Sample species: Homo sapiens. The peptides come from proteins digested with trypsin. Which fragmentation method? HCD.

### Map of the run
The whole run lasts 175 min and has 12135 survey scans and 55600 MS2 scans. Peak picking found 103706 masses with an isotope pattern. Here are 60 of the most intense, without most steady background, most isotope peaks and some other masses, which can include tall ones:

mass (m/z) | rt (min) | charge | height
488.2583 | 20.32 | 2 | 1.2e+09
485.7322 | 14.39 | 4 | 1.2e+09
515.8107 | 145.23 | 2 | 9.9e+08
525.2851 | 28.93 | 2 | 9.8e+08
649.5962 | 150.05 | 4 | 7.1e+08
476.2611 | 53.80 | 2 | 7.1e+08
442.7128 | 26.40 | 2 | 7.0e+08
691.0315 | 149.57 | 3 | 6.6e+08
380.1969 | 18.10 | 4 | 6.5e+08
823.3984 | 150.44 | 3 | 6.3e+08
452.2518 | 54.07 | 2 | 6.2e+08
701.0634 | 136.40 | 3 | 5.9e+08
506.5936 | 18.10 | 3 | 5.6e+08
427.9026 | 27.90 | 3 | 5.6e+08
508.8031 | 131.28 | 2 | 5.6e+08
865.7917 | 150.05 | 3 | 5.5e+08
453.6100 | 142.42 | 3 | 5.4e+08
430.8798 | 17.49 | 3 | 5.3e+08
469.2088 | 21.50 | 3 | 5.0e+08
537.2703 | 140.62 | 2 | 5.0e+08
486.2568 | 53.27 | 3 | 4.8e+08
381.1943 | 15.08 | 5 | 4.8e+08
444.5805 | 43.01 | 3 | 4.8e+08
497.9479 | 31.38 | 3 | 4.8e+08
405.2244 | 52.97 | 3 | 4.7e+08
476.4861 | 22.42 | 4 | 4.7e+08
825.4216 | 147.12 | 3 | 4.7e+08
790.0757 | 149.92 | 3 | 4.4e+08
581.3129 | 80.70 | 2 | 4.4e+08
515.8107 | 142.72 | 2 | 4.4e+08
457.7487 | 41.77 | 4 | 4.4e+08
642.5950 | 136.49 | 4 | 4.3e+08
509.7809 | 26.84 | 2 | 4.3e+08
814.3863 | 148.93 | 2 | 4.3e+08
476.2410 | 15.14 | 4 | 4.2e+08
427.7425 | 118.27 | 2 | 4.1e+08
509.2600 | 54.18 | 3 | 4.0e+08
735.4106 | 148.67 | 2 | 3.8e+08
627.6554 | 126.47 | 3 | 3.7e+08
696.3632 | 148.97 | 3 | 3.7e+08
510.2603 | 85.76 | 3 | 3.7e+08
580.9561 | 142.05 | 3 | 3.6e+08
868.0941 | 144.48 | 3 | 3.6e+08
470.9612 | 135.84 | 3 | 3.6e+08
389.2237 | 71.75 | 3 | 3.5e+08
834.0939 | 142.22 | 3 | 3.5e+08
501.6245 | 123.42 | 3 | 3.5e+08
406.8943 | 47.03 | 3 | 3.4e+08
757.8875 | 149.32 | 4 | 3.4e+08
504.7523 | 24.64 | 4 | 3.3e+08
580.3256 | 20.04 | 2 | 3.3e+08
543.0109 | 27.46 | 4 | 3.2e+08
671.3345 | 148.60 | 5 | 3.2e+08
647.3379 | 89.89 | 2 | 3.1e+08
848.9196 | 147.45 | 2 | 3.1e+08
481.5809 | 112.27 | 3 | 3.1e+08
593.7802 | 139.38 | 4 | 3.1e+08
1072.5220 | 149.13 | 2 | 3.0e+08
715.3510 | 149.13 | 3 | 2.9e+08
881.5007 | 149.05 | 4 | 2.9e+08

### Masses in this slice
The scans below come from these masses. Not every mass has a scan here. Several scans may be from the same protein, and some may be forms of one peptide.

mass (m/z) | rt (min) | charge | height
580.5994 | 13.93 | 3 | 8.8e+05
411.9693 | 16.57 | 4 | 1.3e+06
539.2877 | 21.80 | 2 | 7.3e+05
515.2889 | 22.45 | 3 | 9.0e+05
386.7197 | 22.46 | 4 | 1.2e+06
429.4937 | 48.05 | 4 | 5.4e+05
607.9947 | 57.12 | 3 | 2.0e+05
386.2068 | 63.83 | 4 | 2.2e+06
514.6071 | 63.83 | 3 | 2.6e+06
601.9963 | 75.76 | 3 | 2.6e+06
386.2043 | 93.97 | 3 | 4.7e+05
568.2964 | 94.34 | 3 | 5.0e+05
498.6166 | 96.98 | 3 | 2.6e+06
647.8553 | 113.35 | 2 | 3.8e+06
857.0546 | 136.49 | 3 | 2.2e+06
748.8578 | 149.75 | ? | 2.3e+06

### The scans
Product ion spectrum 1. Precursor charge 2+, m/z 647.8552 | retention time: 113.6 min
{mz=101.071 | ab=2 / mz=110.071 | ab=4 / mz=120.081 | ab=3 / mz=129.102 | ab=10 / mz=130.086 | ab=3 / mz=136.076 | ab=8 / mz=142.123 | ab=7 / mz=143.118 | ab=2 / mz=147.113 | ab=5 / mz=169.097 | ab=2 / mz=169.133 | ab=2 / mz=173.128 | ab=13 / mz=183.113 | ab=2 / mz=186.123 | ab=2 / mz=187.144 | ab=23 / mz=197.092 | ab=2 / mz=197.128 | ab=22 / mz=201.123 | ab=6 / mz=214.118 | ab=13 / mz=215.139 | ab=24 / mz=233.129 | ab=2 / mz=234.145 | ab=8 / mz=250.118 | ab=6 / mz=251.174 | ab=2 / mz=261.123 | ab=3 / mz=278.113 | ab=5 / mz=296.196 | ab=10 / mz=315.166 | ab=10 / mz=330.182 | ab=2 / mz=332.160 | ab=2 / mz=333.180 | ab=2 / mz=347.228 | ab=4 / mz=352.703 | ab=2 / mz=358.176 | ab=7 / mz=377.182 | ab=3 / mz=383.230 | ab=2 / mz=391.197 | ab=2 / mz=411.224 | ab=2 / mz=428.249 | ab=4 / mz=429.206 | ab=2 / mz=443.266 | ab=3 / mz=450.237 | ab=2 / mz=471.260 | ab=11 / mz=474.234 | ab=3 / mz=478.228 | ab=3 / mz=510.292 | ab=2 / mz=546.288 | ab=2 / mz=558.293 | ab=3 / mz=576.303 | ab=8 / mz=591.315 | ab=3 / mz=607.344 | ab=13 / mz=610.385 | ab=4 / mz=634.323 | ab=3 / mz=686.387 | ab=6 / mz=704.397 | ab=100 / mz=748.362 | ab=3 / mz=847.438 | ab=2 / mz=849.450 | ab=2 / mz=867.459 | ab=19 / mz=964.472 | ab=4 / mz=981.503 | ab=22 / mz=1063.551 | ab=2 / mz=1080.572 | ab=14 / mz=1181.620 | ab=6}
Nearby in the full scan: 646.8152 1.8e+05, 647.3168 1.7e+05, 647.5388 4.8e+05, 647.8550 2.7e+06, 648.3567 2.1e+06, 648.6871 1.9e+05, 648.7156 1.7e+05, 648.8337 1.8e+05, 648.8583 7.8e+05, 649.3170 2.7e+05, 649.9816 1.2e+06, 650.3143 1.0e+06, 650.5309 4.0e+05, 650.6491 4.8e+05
Hits:
#1 ITVNYPPYISK (99%)
Fragment annotation: y1-H2O (129.102), y1-NH3 (130.086), imm Y (136.076), y1 (147.113), TV-CO internal (173.128), TV-H2O internal (183.113), VN-CO internal (186.123), a2 (187.144), b2-H2O (197.128), TV internal (201.123), VN internal (214.118), b2 (215.139), YP-CO internal (233.129), y2 (234.145), NY-CO internal (250.118), YP internal (261.123), NY internal (278.113), b3-H2O (296.196), TVN internal (315.166), y3 (347.228), y6²⁺ (352.703), YPP internal (358.176), VNY internal (377.182), b4-NH3 (411.224), b4 (428.249), PPYI internal (471.260), VNYP internal (474.234), TVNY internal (478.228), y4 (510.292), PPYIS internal (558.293), b5 (591.315), y5 (607.344), y6-H2O (686.387), y6 (704.397), y7-H2O (849.450), y7 (867.459), y8-NH3 (964.472), y8 (981.503), y9-NH3 (1063.551), y9 (1080.572), y10 (1181.620)

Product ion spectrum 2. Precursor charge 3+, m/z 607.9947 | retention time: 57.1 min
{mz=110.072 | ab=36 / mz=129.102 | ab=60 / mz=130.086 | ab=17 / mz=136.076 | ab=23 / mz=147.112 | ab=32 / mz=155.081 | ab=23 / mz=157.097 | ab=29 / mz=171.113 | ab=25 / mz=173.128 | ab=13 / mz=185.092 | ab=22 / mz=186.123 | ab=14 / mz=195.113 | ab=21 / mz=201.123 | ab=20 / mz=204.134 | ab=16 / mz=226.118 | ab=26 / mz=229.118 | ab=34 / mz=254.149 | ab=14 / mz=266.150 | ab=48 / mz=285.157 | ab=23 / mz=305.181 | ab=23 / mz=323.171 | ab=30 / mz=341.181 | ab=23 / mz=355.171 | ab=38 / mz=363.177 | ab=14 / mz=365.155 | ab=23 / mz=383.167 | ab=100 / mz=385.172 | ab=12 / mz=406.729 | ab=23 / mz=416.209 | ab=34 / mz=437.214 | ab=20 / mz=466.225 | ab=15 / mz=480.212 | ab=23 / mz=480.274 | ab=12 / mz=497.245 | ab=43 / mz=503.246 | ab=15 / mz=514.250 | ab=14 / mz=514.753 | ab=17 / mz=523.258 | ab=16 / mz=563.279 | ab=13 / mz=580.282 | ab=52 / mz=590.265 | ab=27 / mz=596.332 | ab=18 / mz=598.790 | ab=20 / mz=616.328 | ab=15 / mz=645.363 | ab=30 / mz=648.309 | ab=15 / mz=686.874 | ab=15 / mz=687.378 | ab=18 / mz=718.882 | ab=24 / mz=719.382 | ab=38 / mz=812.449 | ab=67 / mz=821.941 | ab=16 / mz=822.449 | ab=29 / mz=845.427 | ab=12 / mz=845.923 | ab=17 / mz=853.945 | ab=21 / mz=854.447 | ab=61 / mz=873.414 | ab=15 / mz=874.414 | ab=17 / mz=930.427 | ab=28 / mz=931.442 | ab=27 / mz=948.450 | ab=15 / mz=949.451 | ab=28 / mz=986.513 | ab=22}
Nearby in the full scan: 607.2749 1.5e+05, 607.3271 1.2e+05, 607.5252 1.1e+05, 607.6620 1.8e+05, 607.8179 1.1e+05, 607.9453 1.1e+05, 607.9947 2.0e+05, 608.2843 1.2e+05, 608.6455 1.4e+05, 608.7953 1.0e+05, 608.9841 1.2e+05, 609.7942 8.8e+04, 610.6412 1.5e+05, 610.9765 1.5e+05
Hits:
#1 IGNVM[Oxidation]VTTSRNVVQTGK as its M+2 isotope (98%)
Fragment annotation: y1-H2O (129.102), y1-NH3 (130.086), y1 (147.112), b2 (171.113), y2-H2O (186.123), y2 (204.134), b3 (285.157), y3 (305.181), y4-NH3 (416.209), y12²⁺ (645.363), y13²⁺ (718.882), y13²⁺ M+1 (719.382), y16-CH4SO²⁺ (821.941), y16-CH4SO²⁺ M+1 (822.449), y16-NH3²⁺ (845.427), y16-NH3²⁺ M+1 (845.923), y16²⁺ (853.945), y16²⁺ M+1 (854.447)

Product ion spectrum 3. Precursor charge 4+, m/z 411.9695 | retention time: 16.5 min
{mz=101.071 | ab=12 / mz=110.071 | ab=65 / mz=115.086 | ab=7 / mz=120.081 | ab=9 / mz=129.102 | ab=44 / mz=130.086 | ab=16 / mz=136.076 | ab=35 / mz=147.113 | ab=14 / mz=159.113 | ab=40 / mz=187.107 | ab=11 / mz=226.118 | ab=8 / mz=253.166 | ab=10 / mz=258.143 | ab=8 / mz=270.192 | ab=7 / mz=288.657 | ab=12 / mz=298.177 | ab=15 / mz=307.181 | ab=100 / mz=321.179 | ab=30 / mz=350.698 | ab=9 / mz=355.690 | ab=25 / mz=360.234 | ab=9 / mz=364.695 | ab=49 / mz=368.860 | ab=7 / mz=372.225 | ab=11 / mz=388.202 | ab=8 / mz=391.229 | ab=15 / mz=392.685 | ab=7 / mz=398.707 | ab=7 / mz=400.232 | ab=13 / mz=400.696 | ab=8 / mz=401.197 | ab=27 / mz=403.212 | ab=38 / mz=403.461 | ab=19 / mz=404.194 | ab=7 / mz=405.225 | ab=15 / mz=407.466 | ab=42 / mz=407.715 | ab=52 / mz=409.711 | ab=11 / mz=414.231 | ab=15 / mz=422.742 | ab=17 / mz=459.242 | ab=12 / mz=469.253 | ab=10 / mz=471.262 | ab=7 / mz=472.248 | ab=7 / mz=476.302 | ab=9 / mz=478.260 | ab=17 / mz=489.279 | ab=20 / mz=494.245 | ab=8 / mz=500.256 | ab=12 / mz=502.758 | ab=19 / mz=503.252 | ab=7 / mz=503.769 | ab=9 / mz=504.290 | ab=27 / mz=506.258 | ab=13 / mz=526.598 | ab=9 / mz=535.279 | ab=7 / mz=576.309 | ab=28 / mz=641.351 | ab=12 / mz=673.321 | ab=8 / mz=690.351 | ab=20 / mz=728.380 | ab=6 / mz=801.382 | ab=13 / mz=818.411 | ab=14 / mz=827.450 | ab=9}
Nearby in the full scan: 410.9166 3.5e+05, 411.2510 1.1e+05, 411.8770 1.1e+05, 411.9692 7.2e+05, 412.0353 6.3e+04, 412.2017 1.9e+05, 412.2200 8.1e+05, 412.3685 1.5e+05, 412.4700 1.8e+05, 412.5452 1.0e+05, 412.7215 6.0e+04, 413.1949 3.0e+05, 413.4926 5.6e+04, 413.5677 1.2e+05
Hits:
#1 LRFSHSVQNSERGK (99%)
Fragment annotation: imm Q (101.071), imm H (110.071), imm F (120.081), y1-H2O (129.102), y1-NH3 (130.086), y1 (147.113), y2-NH3 (187.107), b2-NH3 (253.166), b2 (270.192), y5²⁺ (288.657), b5²⁺ (321.179), b6-H2O²⁺ (355.690), y3 (360.234), b6²⁺ (364.695), b3-NH3 (400.232), y7-NH3²⁺ (401.197), b7-H2O²⁺ (405.225), precursor-H2O⁴⁺ (407.466), precursor-NH3⁴⁺ (407.715), y7²⁺ (409.711), b7²⁺ (414.231), y8²⁺ (459.242), b8-H2O²⁺ (469.253), y4-H2O (471.262), y4-NH3 (472.248), b8²⁺ (478.260), y4 (489.279), y9-NH3²⁺ (494.245), b13³⁺ (500.256), y9²⁺ (502.758), b4 (504.290), b9²⁺ (535.279), y5 (576.309), b5 (641.351), y6-NH3 (673.321), y6 (690.351), b6 (728.380), y7-NH3 (801.382), y7 (818.411), b7 (827.450)

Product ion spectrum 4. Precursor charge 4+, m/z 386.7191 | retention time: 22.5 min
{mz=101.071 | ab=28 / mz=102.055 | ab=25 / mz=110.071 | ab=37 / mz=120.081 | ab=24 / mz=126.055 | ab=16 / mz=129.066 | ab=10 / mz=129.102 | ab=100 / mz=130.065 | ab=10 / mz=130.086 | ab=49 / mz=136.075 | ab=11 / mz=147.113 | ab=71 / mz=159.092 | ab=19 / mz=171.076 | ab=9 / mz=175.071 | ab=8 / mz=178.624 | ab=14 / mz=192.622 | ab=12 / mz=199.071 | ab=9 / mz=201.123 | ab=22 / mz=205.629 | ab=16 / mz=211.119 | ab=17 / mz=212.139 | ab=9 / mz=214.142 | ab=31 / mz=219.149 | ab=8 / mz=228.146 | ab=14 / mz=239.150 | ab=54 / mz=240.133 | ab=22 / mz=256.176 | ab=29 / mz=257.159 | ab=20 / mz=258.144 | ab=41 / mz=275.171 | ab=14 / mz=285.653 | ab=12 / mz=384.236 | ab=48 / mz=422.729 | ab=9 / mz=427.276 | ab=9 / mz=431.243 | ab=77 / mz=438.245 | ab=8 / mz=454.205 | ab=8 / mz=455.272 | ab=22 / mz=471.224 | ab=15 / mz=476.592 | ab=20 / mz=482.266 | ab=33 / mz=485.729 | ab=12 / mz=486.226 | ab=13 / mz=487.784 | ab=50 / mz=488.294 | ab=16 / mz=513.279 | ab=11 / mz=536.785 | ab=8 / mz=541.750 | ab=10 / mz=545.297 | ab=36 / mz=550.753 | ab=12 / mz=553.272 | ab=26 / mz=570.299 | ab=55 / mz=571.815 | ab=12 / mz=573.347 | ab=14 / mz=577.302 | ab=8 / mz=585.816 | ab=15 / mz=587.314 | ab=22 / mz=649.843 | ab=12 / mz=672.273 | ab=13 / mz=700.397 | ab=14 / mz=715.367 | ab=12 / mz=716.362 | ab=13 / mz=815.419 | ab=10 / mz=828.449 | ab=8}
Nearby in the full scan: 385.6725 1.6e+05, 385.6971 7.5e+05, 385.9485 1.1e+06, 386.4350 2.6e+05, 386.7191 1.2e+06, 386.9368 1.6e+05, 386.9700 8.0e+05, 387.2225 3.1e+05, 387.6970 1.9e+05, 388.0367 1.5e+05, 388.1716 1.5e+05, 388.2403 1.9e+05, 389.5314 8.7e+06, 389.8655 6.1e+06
Hits:
#1 VRQADITRETVQK (99%)
Fragment annotation: imm Q (101.071), imm E (102.055), b2-NH3²⁺ (120.081), y1-H2O (129.102), y1-NH3 (130.086), y1 (147.113), b3²⁺ (192.622), TV internal (201.123), b2-NH3 (239.150), b2 (256.176), y2-H2O (257.159), y2-NH3 (258.144), y2 (275.171), b5²⁺ (285.653), b3 (384.236), y7-NH3²⁺ (422.729), a4 (427.276), y7²⁺ (431.243), b4-NH3 (438.245), b4 (455.272), y12³⁺ (482.266), y8²⁺ (487.784), y9-NH3²⁺ (536.785), y9²⁺ (545.297), b5-NH3 (553.272), b5 (570.299), y10-H2O²⁺ (571.815), b10-NH3²⁺ (577.302), b10²⁺ (585.816)

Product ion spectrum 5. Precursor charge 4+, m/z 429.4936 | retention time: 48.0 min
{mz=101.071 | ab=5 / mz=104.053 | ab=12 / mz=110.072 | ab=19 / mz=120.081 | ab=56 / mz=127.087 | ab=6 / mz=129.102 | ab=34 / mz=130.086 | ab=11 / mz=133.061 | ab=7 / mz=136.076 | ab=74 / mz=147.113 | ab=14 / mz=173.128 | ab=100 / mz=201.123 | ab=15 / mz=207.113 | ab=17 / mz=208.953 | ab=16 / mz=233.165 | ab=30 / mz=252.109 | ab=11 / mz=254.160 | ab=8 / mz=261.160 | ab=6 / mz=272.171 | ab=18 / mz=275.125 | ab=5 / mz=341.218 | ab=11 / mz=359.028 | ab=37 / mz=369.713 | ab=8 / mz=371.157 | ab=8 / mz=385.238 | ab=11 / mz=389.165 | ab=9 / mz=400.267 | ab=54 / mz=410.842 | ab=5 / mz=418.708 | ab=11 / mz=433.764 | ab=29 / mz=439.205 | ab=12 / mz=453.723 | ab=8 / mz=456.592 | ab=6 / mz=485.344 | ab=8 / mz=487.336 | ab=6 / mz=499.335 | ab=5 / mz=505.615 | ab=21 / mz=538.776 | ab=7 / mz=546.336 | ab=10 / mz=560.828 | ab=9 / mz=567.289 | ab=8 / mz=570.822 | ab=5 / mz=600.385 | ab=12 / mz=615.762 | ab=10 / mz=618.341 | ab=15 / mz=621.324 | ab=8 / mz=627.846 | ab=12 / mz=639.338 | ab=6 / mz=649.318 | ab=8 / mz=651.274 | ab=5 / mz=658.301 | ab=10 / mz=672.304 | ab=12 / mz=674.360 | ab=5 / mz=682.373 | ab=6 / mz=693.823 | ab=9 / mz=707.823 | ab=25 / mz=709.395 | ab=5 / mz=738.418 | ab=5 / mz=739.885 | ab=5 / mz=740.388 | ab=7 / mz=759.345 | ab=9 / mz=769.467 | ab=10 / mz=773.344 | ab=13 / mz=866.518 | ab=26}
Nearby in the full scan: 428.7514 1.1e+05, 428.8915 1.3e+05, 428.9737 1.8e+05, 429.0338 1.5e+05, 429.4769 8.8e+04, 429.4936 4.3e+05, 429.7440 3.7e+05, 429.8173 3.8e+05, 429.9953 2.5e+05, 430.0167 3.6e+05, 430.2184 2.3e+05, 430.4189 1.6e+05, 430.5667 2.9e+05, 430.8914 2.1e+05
Hits:
#1 SLFINHHPPGQIARK (99%)
Fragment annotation: imm Q (101.071), imm H (110.072), imm F (120.081), y1-H2O (129.102), y1-NH3 (130.086), y1 (147.113), a2 (173.128), b2 (201.123), y7²⁺ (385.238), NHH internal (389.165), y8²⁺ (433.764), y12³⁺ (456.592), y4 (487.336), y13³⁺ (505.615), y10²⁺ (570.822), y11²⁺ (627.846), y7 (769.467), y8 (866.518)

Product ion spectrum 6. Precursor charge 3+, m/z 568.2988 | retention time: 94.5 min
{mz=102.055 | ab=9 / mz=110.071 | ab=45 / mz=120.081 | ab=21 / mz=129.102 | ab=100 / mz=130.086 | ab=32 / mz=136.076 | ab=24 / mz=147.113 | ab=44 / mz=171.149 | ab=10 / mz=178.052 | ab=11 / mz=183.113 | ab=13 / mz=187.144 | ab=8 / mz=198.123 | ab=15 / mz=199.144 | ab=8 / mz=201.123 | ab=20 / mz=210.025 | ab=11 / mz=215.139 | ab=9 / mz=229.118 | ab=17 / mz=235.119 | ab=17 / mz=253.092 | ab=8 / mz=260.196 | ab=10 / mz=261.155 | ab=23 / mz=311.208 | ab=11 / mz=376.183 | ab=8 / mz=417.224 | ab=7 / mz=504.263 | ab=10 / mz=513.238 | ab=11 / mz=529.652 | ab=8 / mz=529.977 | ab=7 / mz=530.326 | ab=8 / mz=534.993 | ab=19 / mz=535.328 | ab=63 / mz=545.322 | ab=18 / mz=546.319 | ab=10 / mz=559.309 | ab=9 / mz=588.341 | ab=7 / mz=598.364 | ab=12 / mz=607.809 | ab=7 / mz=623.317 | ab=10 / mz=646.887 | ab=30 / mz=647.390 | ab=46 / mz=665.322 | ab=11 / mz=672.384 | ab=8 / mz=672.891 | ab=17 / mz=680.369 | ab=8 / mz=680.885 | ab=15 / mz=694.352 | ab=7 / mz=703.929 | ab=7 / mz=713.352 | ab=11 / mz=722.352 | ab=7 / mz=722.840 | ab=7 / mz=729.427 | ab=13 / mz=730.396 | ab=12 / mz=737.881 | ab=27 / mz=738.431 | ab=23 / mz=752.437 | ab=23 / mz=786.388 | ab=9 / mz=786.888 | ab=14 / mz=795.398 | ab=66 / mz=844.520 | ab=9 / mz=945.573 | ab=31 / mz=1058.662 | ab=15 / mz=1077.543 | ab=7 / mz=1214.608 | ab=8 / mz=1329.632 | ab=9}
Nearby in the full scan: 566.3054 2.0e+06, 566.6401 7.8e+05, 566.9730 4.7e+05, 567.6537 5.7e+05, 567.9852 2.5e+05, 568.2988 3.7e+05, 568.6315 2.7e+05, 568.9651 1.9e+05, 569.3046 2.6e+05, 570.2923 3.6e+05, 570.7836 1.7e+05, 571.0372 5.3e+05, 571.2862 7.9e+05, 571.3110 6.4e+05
Hits:
#1 IDDTIRYLSLHDNK (99%)
Fragment annotation: imm H (110.071), y1-H2O (129.102), y1-NH3 (130.086), imm Y (136.076), y1 (147.113), a2 (201.123), b2 (229.118), y2 (261.155), y3 (376.183), y4 (513.238), y11²⁺ (680.369), y6 (713.352), y12²⁺ (737.881), y13-H2O²⁺ (786.388), y13-NH3²⁺ (786.888), y13²⁺ (795.398), b9 (1077.543)

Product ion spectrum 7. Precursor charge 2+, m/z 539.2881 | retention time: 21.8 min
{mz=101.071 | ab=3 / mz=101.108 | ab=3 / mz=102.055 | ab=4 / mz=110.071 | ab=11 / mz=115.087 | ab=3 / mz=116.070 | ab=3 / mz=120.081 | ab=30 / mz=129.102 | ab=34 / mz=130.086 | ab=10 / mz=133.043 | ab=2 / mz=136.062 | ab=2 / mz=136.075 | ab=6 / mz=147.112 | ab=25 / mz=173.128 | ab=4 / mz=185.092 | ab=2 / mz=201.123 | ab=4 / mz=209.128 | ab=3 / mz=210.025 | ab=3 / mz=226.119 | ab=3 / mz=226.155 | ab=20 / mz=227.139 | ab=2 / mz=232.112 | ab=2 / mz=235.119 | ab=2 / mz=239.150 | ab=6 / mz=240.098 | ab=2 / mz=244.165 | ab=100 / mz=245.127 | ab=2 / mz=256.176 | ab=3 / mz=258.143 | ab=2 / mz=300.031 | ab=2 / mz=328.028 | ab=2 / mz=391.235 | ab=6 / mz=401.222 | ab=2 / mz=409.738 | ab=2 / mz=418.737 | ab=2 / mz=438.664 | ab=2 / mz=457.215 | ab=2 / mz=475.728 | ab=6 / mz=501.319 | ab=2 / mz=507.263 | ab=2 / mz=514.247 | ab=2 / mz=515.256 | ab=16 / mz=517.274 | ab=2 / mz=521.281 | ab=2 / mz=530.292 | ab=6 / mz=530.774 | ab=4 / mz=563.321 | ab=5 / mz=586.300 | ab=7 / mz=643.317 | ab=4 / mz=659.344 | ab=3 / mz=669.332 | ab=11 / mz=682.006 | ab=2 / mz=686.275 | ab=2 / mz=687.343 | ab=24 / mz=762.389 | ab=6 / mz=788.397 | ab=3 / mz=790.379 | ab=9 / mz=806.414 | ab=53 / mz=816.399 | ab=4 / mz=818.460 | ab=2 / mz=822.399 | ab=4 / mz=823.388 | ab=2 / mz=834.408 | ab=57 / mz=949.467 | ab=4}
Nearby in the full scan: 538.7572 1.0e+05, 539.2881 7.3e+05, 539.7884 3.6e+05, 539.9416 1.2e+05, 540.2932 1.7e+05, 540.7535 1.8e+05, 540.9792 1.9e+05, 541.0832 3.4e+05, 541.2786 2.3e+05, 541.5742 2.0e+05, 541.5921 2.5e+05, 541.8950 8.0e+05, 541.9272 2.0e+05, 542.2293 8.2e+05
Hits:
#1 VRSGDATFPK (99%)
Fragment annotation: imm K (101.108), imm F (120.081), y1-H2O (129.102), y1-NH3 (130.086), y1 (147.112), y2-H2O (226.155), y2-NH3 (227.139), b2-NH3 (239.150), y2 (244.165), FP internal (245.127), b2 (256.176), y3 (391.235), b5 (515.256), precursor-NH3²⁺ (530.774), y5 (563.321), a7 (659.344), b7-H2O (669.332), b7 (687.343), a8 (806.414), b8-H2O (816.399), y8 (822.399), b8 (834.408)

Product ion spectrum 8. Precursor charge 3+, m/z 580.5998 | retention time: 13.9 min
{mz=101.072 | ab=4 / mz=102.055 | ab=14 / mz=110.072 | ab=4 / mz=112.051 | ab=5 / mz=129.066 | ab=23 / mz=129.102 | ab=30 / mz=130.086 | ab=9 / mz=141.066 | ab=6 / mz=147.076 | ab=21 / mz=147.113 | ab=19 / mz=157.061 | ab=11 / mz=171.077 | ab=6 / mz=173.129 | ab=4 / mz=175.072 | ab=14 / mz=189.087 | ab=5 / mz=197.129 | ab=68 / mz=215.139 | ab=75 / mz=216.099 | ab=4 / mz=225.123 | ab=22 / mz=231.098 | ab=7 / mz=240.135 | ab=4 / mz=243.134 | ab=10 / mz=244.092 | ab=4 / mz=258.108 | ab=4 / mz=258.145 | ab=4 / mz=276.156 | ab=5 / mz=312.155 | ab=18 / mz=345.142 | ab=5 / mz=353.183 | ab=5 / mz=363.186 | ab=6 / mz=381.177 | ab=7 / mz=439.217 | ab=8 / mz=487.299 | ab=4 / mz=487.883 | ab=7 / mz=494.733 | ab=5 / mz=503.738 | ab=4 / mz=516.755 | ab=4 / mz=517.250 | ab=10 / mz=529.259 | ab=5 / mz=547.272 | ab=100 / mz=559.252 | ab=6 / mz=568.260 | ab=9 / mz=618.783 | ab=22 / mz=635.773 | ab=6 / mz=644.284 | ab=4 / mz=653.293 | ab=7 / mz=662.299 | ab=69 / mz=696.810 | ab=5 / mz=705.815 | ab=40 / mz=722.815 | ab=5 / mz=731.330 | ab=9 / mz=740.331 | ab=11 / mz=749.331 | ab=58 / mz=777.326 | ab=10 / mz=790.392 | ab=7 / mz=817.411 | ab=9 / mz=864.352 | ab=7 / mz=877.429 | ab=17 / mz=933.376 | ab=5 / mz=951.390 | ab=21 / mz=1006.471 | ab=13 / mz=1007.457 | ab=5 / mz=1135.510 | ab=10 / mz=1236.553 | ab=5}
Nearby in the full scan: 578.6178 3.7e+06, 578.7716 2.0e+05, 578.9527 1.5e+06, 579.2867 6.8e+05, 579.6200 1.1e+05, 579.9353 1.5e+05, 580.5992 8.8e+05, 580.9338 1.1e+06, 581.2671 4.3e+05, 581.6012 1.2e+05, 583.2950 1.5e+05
Hits:
#1 ELSSSTEESKDPSSEK (99%)
Fragment annotation: a1 (102.055), y1-H2O (129.102), y1-NH3 (130.086), SS-CO internal (147.076), y1 (147.113), SS-H2O internal (157.061), ST-H2O internal (171.077), SS internal (175.072), ST internal (189.087), a2 (215.139), b2-H2O (225.123), TE internal (231.098), b2 (243.134), y2-H2O (258.145), y2 (276.156), b3-H2O (312.155), y3 (363.186), y8²⁺ (439.217), y9-H2O²⁺ (494.733), y9²⁺ (503.738), y5-H2O (529.259), y5 (547.272), y10-H2O²⁺ (559.252), y10²⁺ (568.260), y11²⁺ (618.783), y6-H2O (644.284), y12-H2O²⁺ (653.293), y6 (662.299), y13-H2O²⁺ (696.810), y13²⁺ (705.815), y14-H2O²⁺ (740.331), y14²⁺ (749.331), y7 (790.392), y8 (877.429), y9 (1006.471), y10 (1135.510), y11 (1236.553)

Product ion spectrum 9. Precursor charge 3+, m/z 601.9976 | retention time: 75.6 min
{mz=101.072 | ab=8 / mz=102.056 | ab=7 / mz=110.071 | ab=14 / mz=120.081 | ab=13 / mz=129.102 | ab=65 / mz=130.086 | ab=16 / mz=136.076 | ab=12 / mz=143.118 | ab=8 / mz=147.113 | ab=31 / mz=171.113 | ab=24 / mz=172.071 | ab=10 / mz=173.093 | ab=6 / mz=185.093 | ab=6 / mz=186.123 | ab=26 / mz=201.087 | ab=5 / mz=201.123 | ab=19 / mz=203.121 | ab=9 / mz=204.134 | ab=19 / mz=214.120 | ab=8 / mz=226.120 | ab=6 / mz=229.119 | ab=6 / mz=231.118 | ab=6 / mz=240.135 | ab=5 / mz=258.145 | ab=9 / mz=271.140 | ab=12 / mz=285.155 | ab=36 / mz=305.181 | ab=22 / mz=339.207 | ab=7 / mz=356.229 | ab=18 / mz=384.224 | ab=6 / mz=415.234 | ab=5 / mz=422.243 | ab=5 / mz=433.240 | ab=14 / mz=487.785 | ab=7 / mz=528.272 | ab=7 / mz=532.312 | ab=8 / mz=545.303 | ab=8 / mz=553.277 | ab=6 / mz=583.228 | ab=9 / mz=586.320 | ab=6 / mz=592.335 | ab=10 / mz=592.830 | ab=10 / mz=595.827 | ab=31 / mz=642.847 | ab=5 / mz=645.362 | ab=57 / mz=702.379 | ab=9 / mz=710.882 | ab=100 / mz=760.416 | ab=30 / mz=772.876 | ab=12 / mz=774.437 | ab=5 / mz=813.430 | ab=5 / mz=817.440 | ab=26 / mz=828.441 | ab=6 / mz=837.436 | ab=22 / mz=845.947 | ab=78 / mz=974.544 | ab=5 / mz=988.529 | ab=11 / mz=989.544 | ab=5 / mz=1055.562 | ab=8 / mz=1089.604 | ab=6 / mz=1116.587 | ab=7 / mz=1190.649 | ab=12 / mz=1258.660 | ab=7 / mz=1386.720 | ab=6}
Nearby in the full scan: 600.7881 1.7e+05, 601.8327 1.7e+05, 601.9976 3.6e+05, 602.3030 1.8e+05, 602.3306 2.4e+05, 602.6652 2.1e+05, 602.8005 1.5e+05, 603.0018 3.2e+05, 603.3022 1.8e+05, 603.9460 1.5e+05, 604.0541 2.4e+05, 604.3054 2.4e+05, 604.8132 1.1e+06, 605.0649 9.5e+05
Hits:
#1 IGNVMVTTSRNVVQTGK (99%)
Fragment annotation: imm Q (101.072), y1-H2O (129.102), y1-NH3 (130.086), a2 (143.118), y1 (147.113), b2 (171.113), GN internal (172.071), y2-H2O (186.123), VT internal (201.123), VM-CO internal (203.121), y2 (204.134), NV internal (214.120), VM internal (231.118), y5-NH3²⁺ (258.145), GNV internal (271.140), b3 (285.155), y3 (305.181), a4 (356.229), b4 (384.224), y4-H2O (415.234), y4 (433.240), y5 (532.312), y10²⁺ (545.303), y11²⁺ (595.827), y12²⁺ (645.362), y13²⁺ (710.882), y14²⁺ (760.416), y15²⁺ (817.440), y16-NH3²⁺ (837.436), y16²⁺ (845.947), y10 (1089.604), y11 (1190.649)

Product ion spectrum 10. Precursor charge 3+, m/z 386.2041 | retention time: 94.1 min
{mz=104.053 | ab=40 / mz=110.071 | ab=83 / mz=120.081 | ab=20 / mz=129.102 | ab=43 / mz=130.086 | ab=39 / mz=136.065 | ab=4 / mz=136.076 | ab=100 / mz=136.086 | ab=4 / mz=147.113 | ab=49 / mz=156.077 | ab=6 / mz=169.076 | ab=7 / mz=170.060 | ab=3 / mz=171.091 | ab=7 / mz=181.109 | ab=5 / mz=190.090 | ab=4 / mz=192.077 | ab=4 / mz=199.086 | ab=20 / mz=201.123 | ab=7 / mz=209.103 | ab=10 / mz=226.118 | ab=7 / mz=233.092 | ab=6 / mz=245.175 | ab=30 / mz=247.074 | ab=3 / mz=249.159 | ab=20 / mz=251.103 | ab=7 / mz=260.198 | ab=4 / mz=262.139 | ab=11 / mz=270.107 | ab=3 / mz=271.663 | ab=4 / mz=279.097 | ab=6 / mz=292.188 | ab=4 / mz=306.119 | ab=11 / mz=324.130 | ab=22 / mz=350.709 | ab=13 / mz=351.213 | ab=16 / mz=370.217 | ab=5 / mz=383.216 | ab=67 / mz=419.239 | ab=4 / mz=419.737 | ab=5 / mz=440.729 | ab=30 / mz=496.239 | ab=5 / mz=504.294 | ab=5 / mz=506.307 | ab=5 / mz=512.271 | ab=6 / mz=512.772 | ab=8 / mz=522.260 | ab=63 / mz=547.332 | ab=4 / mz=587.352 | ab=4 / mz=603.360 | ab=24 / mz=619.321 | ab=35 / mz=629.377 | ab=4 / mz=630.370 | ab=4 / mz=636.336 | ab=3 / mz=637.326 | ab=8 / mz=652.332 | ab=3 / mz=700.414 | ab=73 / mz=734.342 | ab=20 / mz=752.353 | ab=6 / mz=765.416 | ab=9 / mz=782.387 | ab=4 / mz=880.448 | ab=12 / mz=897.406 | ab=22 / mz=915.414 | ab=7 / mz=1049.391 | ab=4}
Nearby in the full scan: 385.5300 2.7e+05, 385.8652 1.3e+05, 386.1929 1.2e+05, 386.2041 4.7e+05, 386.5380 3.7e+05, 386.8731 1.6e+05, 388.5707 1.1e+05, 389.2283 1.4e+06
Hits:
#1 LYDLRSFDK (99%)
Fragment annotation: imm F (120.081), y1-H2O (129.102), y1-NH3 (130.086), imm Y (136.076), y1 (147.113), a2 (249.159), YD-CO internal (251.103), y2 (262.139), YD internal (279.097), y6²⁺ (383.216), y7²⁺ (440.729), y4 (496.239), LRSF internal (504.294), y8²⁺ (522.260), y7 (880.448)

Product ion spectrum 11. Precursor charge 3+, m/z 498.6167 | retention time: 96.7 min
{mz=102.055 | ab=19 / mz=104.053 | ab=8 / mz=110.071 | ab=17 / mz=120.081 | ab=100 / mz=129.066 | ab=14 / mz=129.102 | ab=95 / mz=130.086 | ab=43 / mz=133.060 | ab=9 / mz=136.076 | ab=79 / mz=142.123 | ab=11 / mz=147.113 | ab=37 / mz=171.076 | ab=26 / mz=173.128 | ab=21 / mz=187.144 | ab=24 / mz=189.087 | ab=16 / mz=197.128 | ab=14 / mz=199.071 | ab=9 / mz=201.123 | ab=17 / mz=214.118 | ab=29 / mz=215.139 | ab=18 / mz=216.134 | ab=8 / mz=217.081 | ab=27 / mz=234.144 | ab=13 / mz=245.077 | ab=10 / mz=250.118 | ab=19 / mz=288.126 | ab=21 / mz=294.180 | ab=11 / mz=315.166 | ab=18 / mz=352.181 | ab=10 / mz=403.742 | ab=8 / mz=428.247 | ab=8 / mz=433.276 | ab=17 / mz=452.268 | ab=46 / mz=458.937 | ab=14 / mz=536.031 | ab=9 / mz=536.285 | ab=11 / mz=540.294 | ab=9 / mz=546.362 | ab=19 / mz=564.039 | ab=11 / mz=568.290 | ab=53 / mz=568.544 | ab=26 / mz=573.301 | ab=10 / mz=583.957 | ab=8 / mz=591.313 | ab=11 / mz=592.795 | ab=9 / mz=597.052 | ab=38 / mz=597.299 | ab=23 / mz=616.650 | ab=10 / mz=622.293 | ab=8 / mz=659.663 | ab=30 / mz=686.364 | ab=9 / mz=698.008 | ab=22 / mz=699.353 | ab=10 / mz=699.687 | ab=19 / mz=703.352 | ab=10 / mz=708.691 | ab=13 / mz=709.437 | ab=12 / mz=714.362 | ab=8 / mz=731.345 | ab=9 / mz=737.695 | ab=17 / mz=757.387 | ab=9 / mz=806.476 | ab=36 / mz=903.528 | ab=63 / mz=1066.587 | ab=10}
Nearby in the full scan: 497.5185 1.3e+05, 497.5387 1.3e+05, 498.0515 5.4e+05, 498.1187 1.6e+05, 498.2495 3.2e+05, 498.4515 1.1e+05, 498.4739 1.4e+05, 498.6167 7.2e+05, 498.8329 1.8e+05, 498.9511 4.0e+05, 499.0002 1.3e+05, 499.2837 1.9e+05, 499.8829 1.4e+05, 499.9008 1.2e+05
Against scan 1, the neutral mass is about 199.13 Da heavier. Shared peaks include scan 1's b2, b4, b5 and y1. Moved by the same mass, divided by the ion's charge: that scan's y2 to 433.276 (y4 here), y3 to 546.362 (y5 here), y5 to 806.476 (y7 here), y6 to 903.528 (y8 here), y6²⁺ to 452.268 (y8²⁺ here).
Hits:
#1 ITVNYPPYISKAK (99%)
Fragment annotation: y1-H2O (129.102), y1-NH3 (130.086), imm Y (136.076), y1 (147.113), a2 (187.144), b2-H2O (197.128), y2-NH3 (201.123), b2 (215.139), TVN internal (315.166), y7²⁺ (403.742), b4 (428.247), y4 (433.276), y8²⁺ (452.268), y5 (546.362), b5-H2O (573.301), b5 (591.313), y7 (806.476), y8 (903.528), y9 (1066.587)

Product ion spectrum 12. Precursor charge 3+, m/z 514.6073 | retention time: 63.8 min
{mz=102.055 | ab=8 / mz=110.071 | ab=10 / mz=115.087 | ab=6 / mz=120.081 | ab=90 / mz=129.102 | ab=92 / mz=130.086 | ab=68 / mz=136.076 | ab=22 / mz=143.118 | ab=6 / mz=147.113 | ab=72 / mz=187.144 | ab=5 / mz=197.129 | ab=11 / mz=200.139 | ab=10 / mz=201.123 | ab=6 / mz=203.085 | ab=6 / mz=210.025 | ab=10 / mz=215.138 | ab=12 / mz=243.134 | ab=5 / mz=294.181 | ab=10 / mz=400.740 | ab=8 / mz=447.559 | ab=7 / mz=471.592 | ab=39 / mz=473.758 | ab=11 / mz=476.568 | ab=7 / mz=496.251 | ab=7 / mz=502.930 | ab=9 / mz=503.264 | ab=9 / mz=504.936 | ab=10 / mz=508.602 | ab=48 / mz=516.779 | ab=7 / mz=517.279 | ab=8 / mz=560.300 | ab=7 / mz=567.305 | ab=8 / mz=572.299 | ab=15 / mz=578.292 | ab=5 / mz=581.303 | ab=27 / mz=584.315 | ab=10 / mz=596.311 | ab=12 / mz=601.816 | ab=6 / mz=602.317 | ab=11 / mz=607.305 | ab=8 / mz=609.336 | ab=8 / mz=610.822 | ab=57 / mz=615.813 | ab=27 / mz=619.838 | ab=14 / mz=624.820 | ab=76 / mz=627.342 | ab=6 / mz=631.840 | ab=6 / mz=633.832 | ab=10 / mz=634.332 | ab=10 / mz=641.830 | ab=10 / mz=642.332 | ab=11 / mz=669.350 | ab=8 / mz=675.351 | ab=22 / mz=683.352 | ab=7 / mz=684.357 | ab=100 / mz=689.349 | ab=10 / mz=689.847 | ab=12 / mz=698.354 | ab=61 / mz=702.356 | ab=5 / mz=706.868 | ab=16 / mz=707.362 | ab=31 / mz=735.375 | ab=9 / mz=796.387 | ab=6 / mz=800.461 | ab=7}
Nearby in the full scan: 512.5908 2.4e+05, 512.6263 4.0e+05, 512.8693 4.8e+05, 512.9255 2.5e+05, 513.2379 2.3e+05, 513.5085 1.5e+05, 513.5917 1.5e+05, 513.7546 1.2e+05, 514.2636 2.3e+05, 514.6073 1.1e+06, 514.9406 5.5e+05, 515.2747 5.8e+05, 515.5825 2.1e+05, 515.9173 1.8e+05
Hits:
#1 ELRDIYRSQSFK (99%)
Fragment annotation: a1 (102.055), imm F (120.081), y1-H2O (129.102), y1-NH3 (130.086), imm Y (136.076), y1 (147.113), a2 (215.138), b2 (243.134), y2 (294.181), y11³⁺ (471.592), b7²⁺ (473.758), b4-H2O (496.251), precursor-H2O³⁺ (508.602), b8²⁺ (517.279), y5-H2O (578.292), b9²⁺ (581.303), b5-H2O (609.336), b10-H2O²⁺ (615.813), b10²⁺ (624.820), b5 (627.342), y10-NH3²⁺ (641.830), y10-NH3²⁺ M+1 (642.332), b11-H2O²⁺ (689.349), b11-NH3²⁺ (689.847), b11²⁺ (698.354), y6-NH3 (735.375)

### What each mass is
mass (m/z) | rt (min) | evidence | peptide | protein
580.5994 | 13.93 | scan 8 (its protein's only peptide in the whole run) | ELSSSTEESKDPSSEK | HIVEP2 (rests on one peptide)
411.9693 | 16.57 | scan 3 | LRFSHSVQNSERGK | AVL9
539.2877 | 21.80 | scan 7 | VRSGDATFPK | OPCML (or a close relative)
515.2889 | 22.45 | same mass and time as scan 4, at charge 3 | VRQADITRETVQK | AVL9
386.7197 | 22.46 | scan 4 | VRQADITRETVQK | AVL9
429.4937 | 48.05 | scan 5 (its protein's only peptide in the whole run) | SLFINHHPPGQIARK | CCNY (rests on one peptide)
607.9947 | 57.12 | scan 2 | IGNVM[Oxidation]VTTSRNVVQTGK as its M+2 isotope | AVL9
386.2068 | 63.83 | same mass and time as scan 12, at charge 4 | ELRDIYRSQSFK | UBE2Q1
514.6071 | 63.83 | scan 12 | ELRDIYRSQSFK | UBE2Q1
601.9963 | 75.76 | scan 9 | IGNVMVTTSRNVVQTGK | AVL9
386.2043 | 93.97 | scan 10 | LYDLRSFDK | WDR82
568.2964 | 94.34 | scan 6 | IDDTIRYLSLHDNK | WDR82
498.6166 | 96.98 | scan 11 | ITVNYPPYISKAK | OPCML
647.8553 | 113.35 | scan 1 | ITVNYPPYISK | OPCML
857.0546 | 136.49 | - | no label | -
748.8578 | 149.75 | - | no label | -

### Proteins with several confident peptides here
- Scans 1, 7 and 11: 3 peptides of Opioid-binding protein/cell adhesion molecule (OPCML, Q14982). These scans cover residues 31-40 and 218-230 of its 345 residues. 1 of the peptides could also come from a close relative.
- Scans 2, 3, 4 and 9: 3 peptides of Late secretory pathway protein AVL9 homolog (AVL9, Q8NBF6). These scans cover residues 104-116, 577-590 and 592-608 of its 648 residues.
- Scans 6 and 10: 2 peptides of WD repeat-containing protein 82 (WDR82, Q6UXN9). These scans cover residues 85-98 and 173-181 of its 313 residues.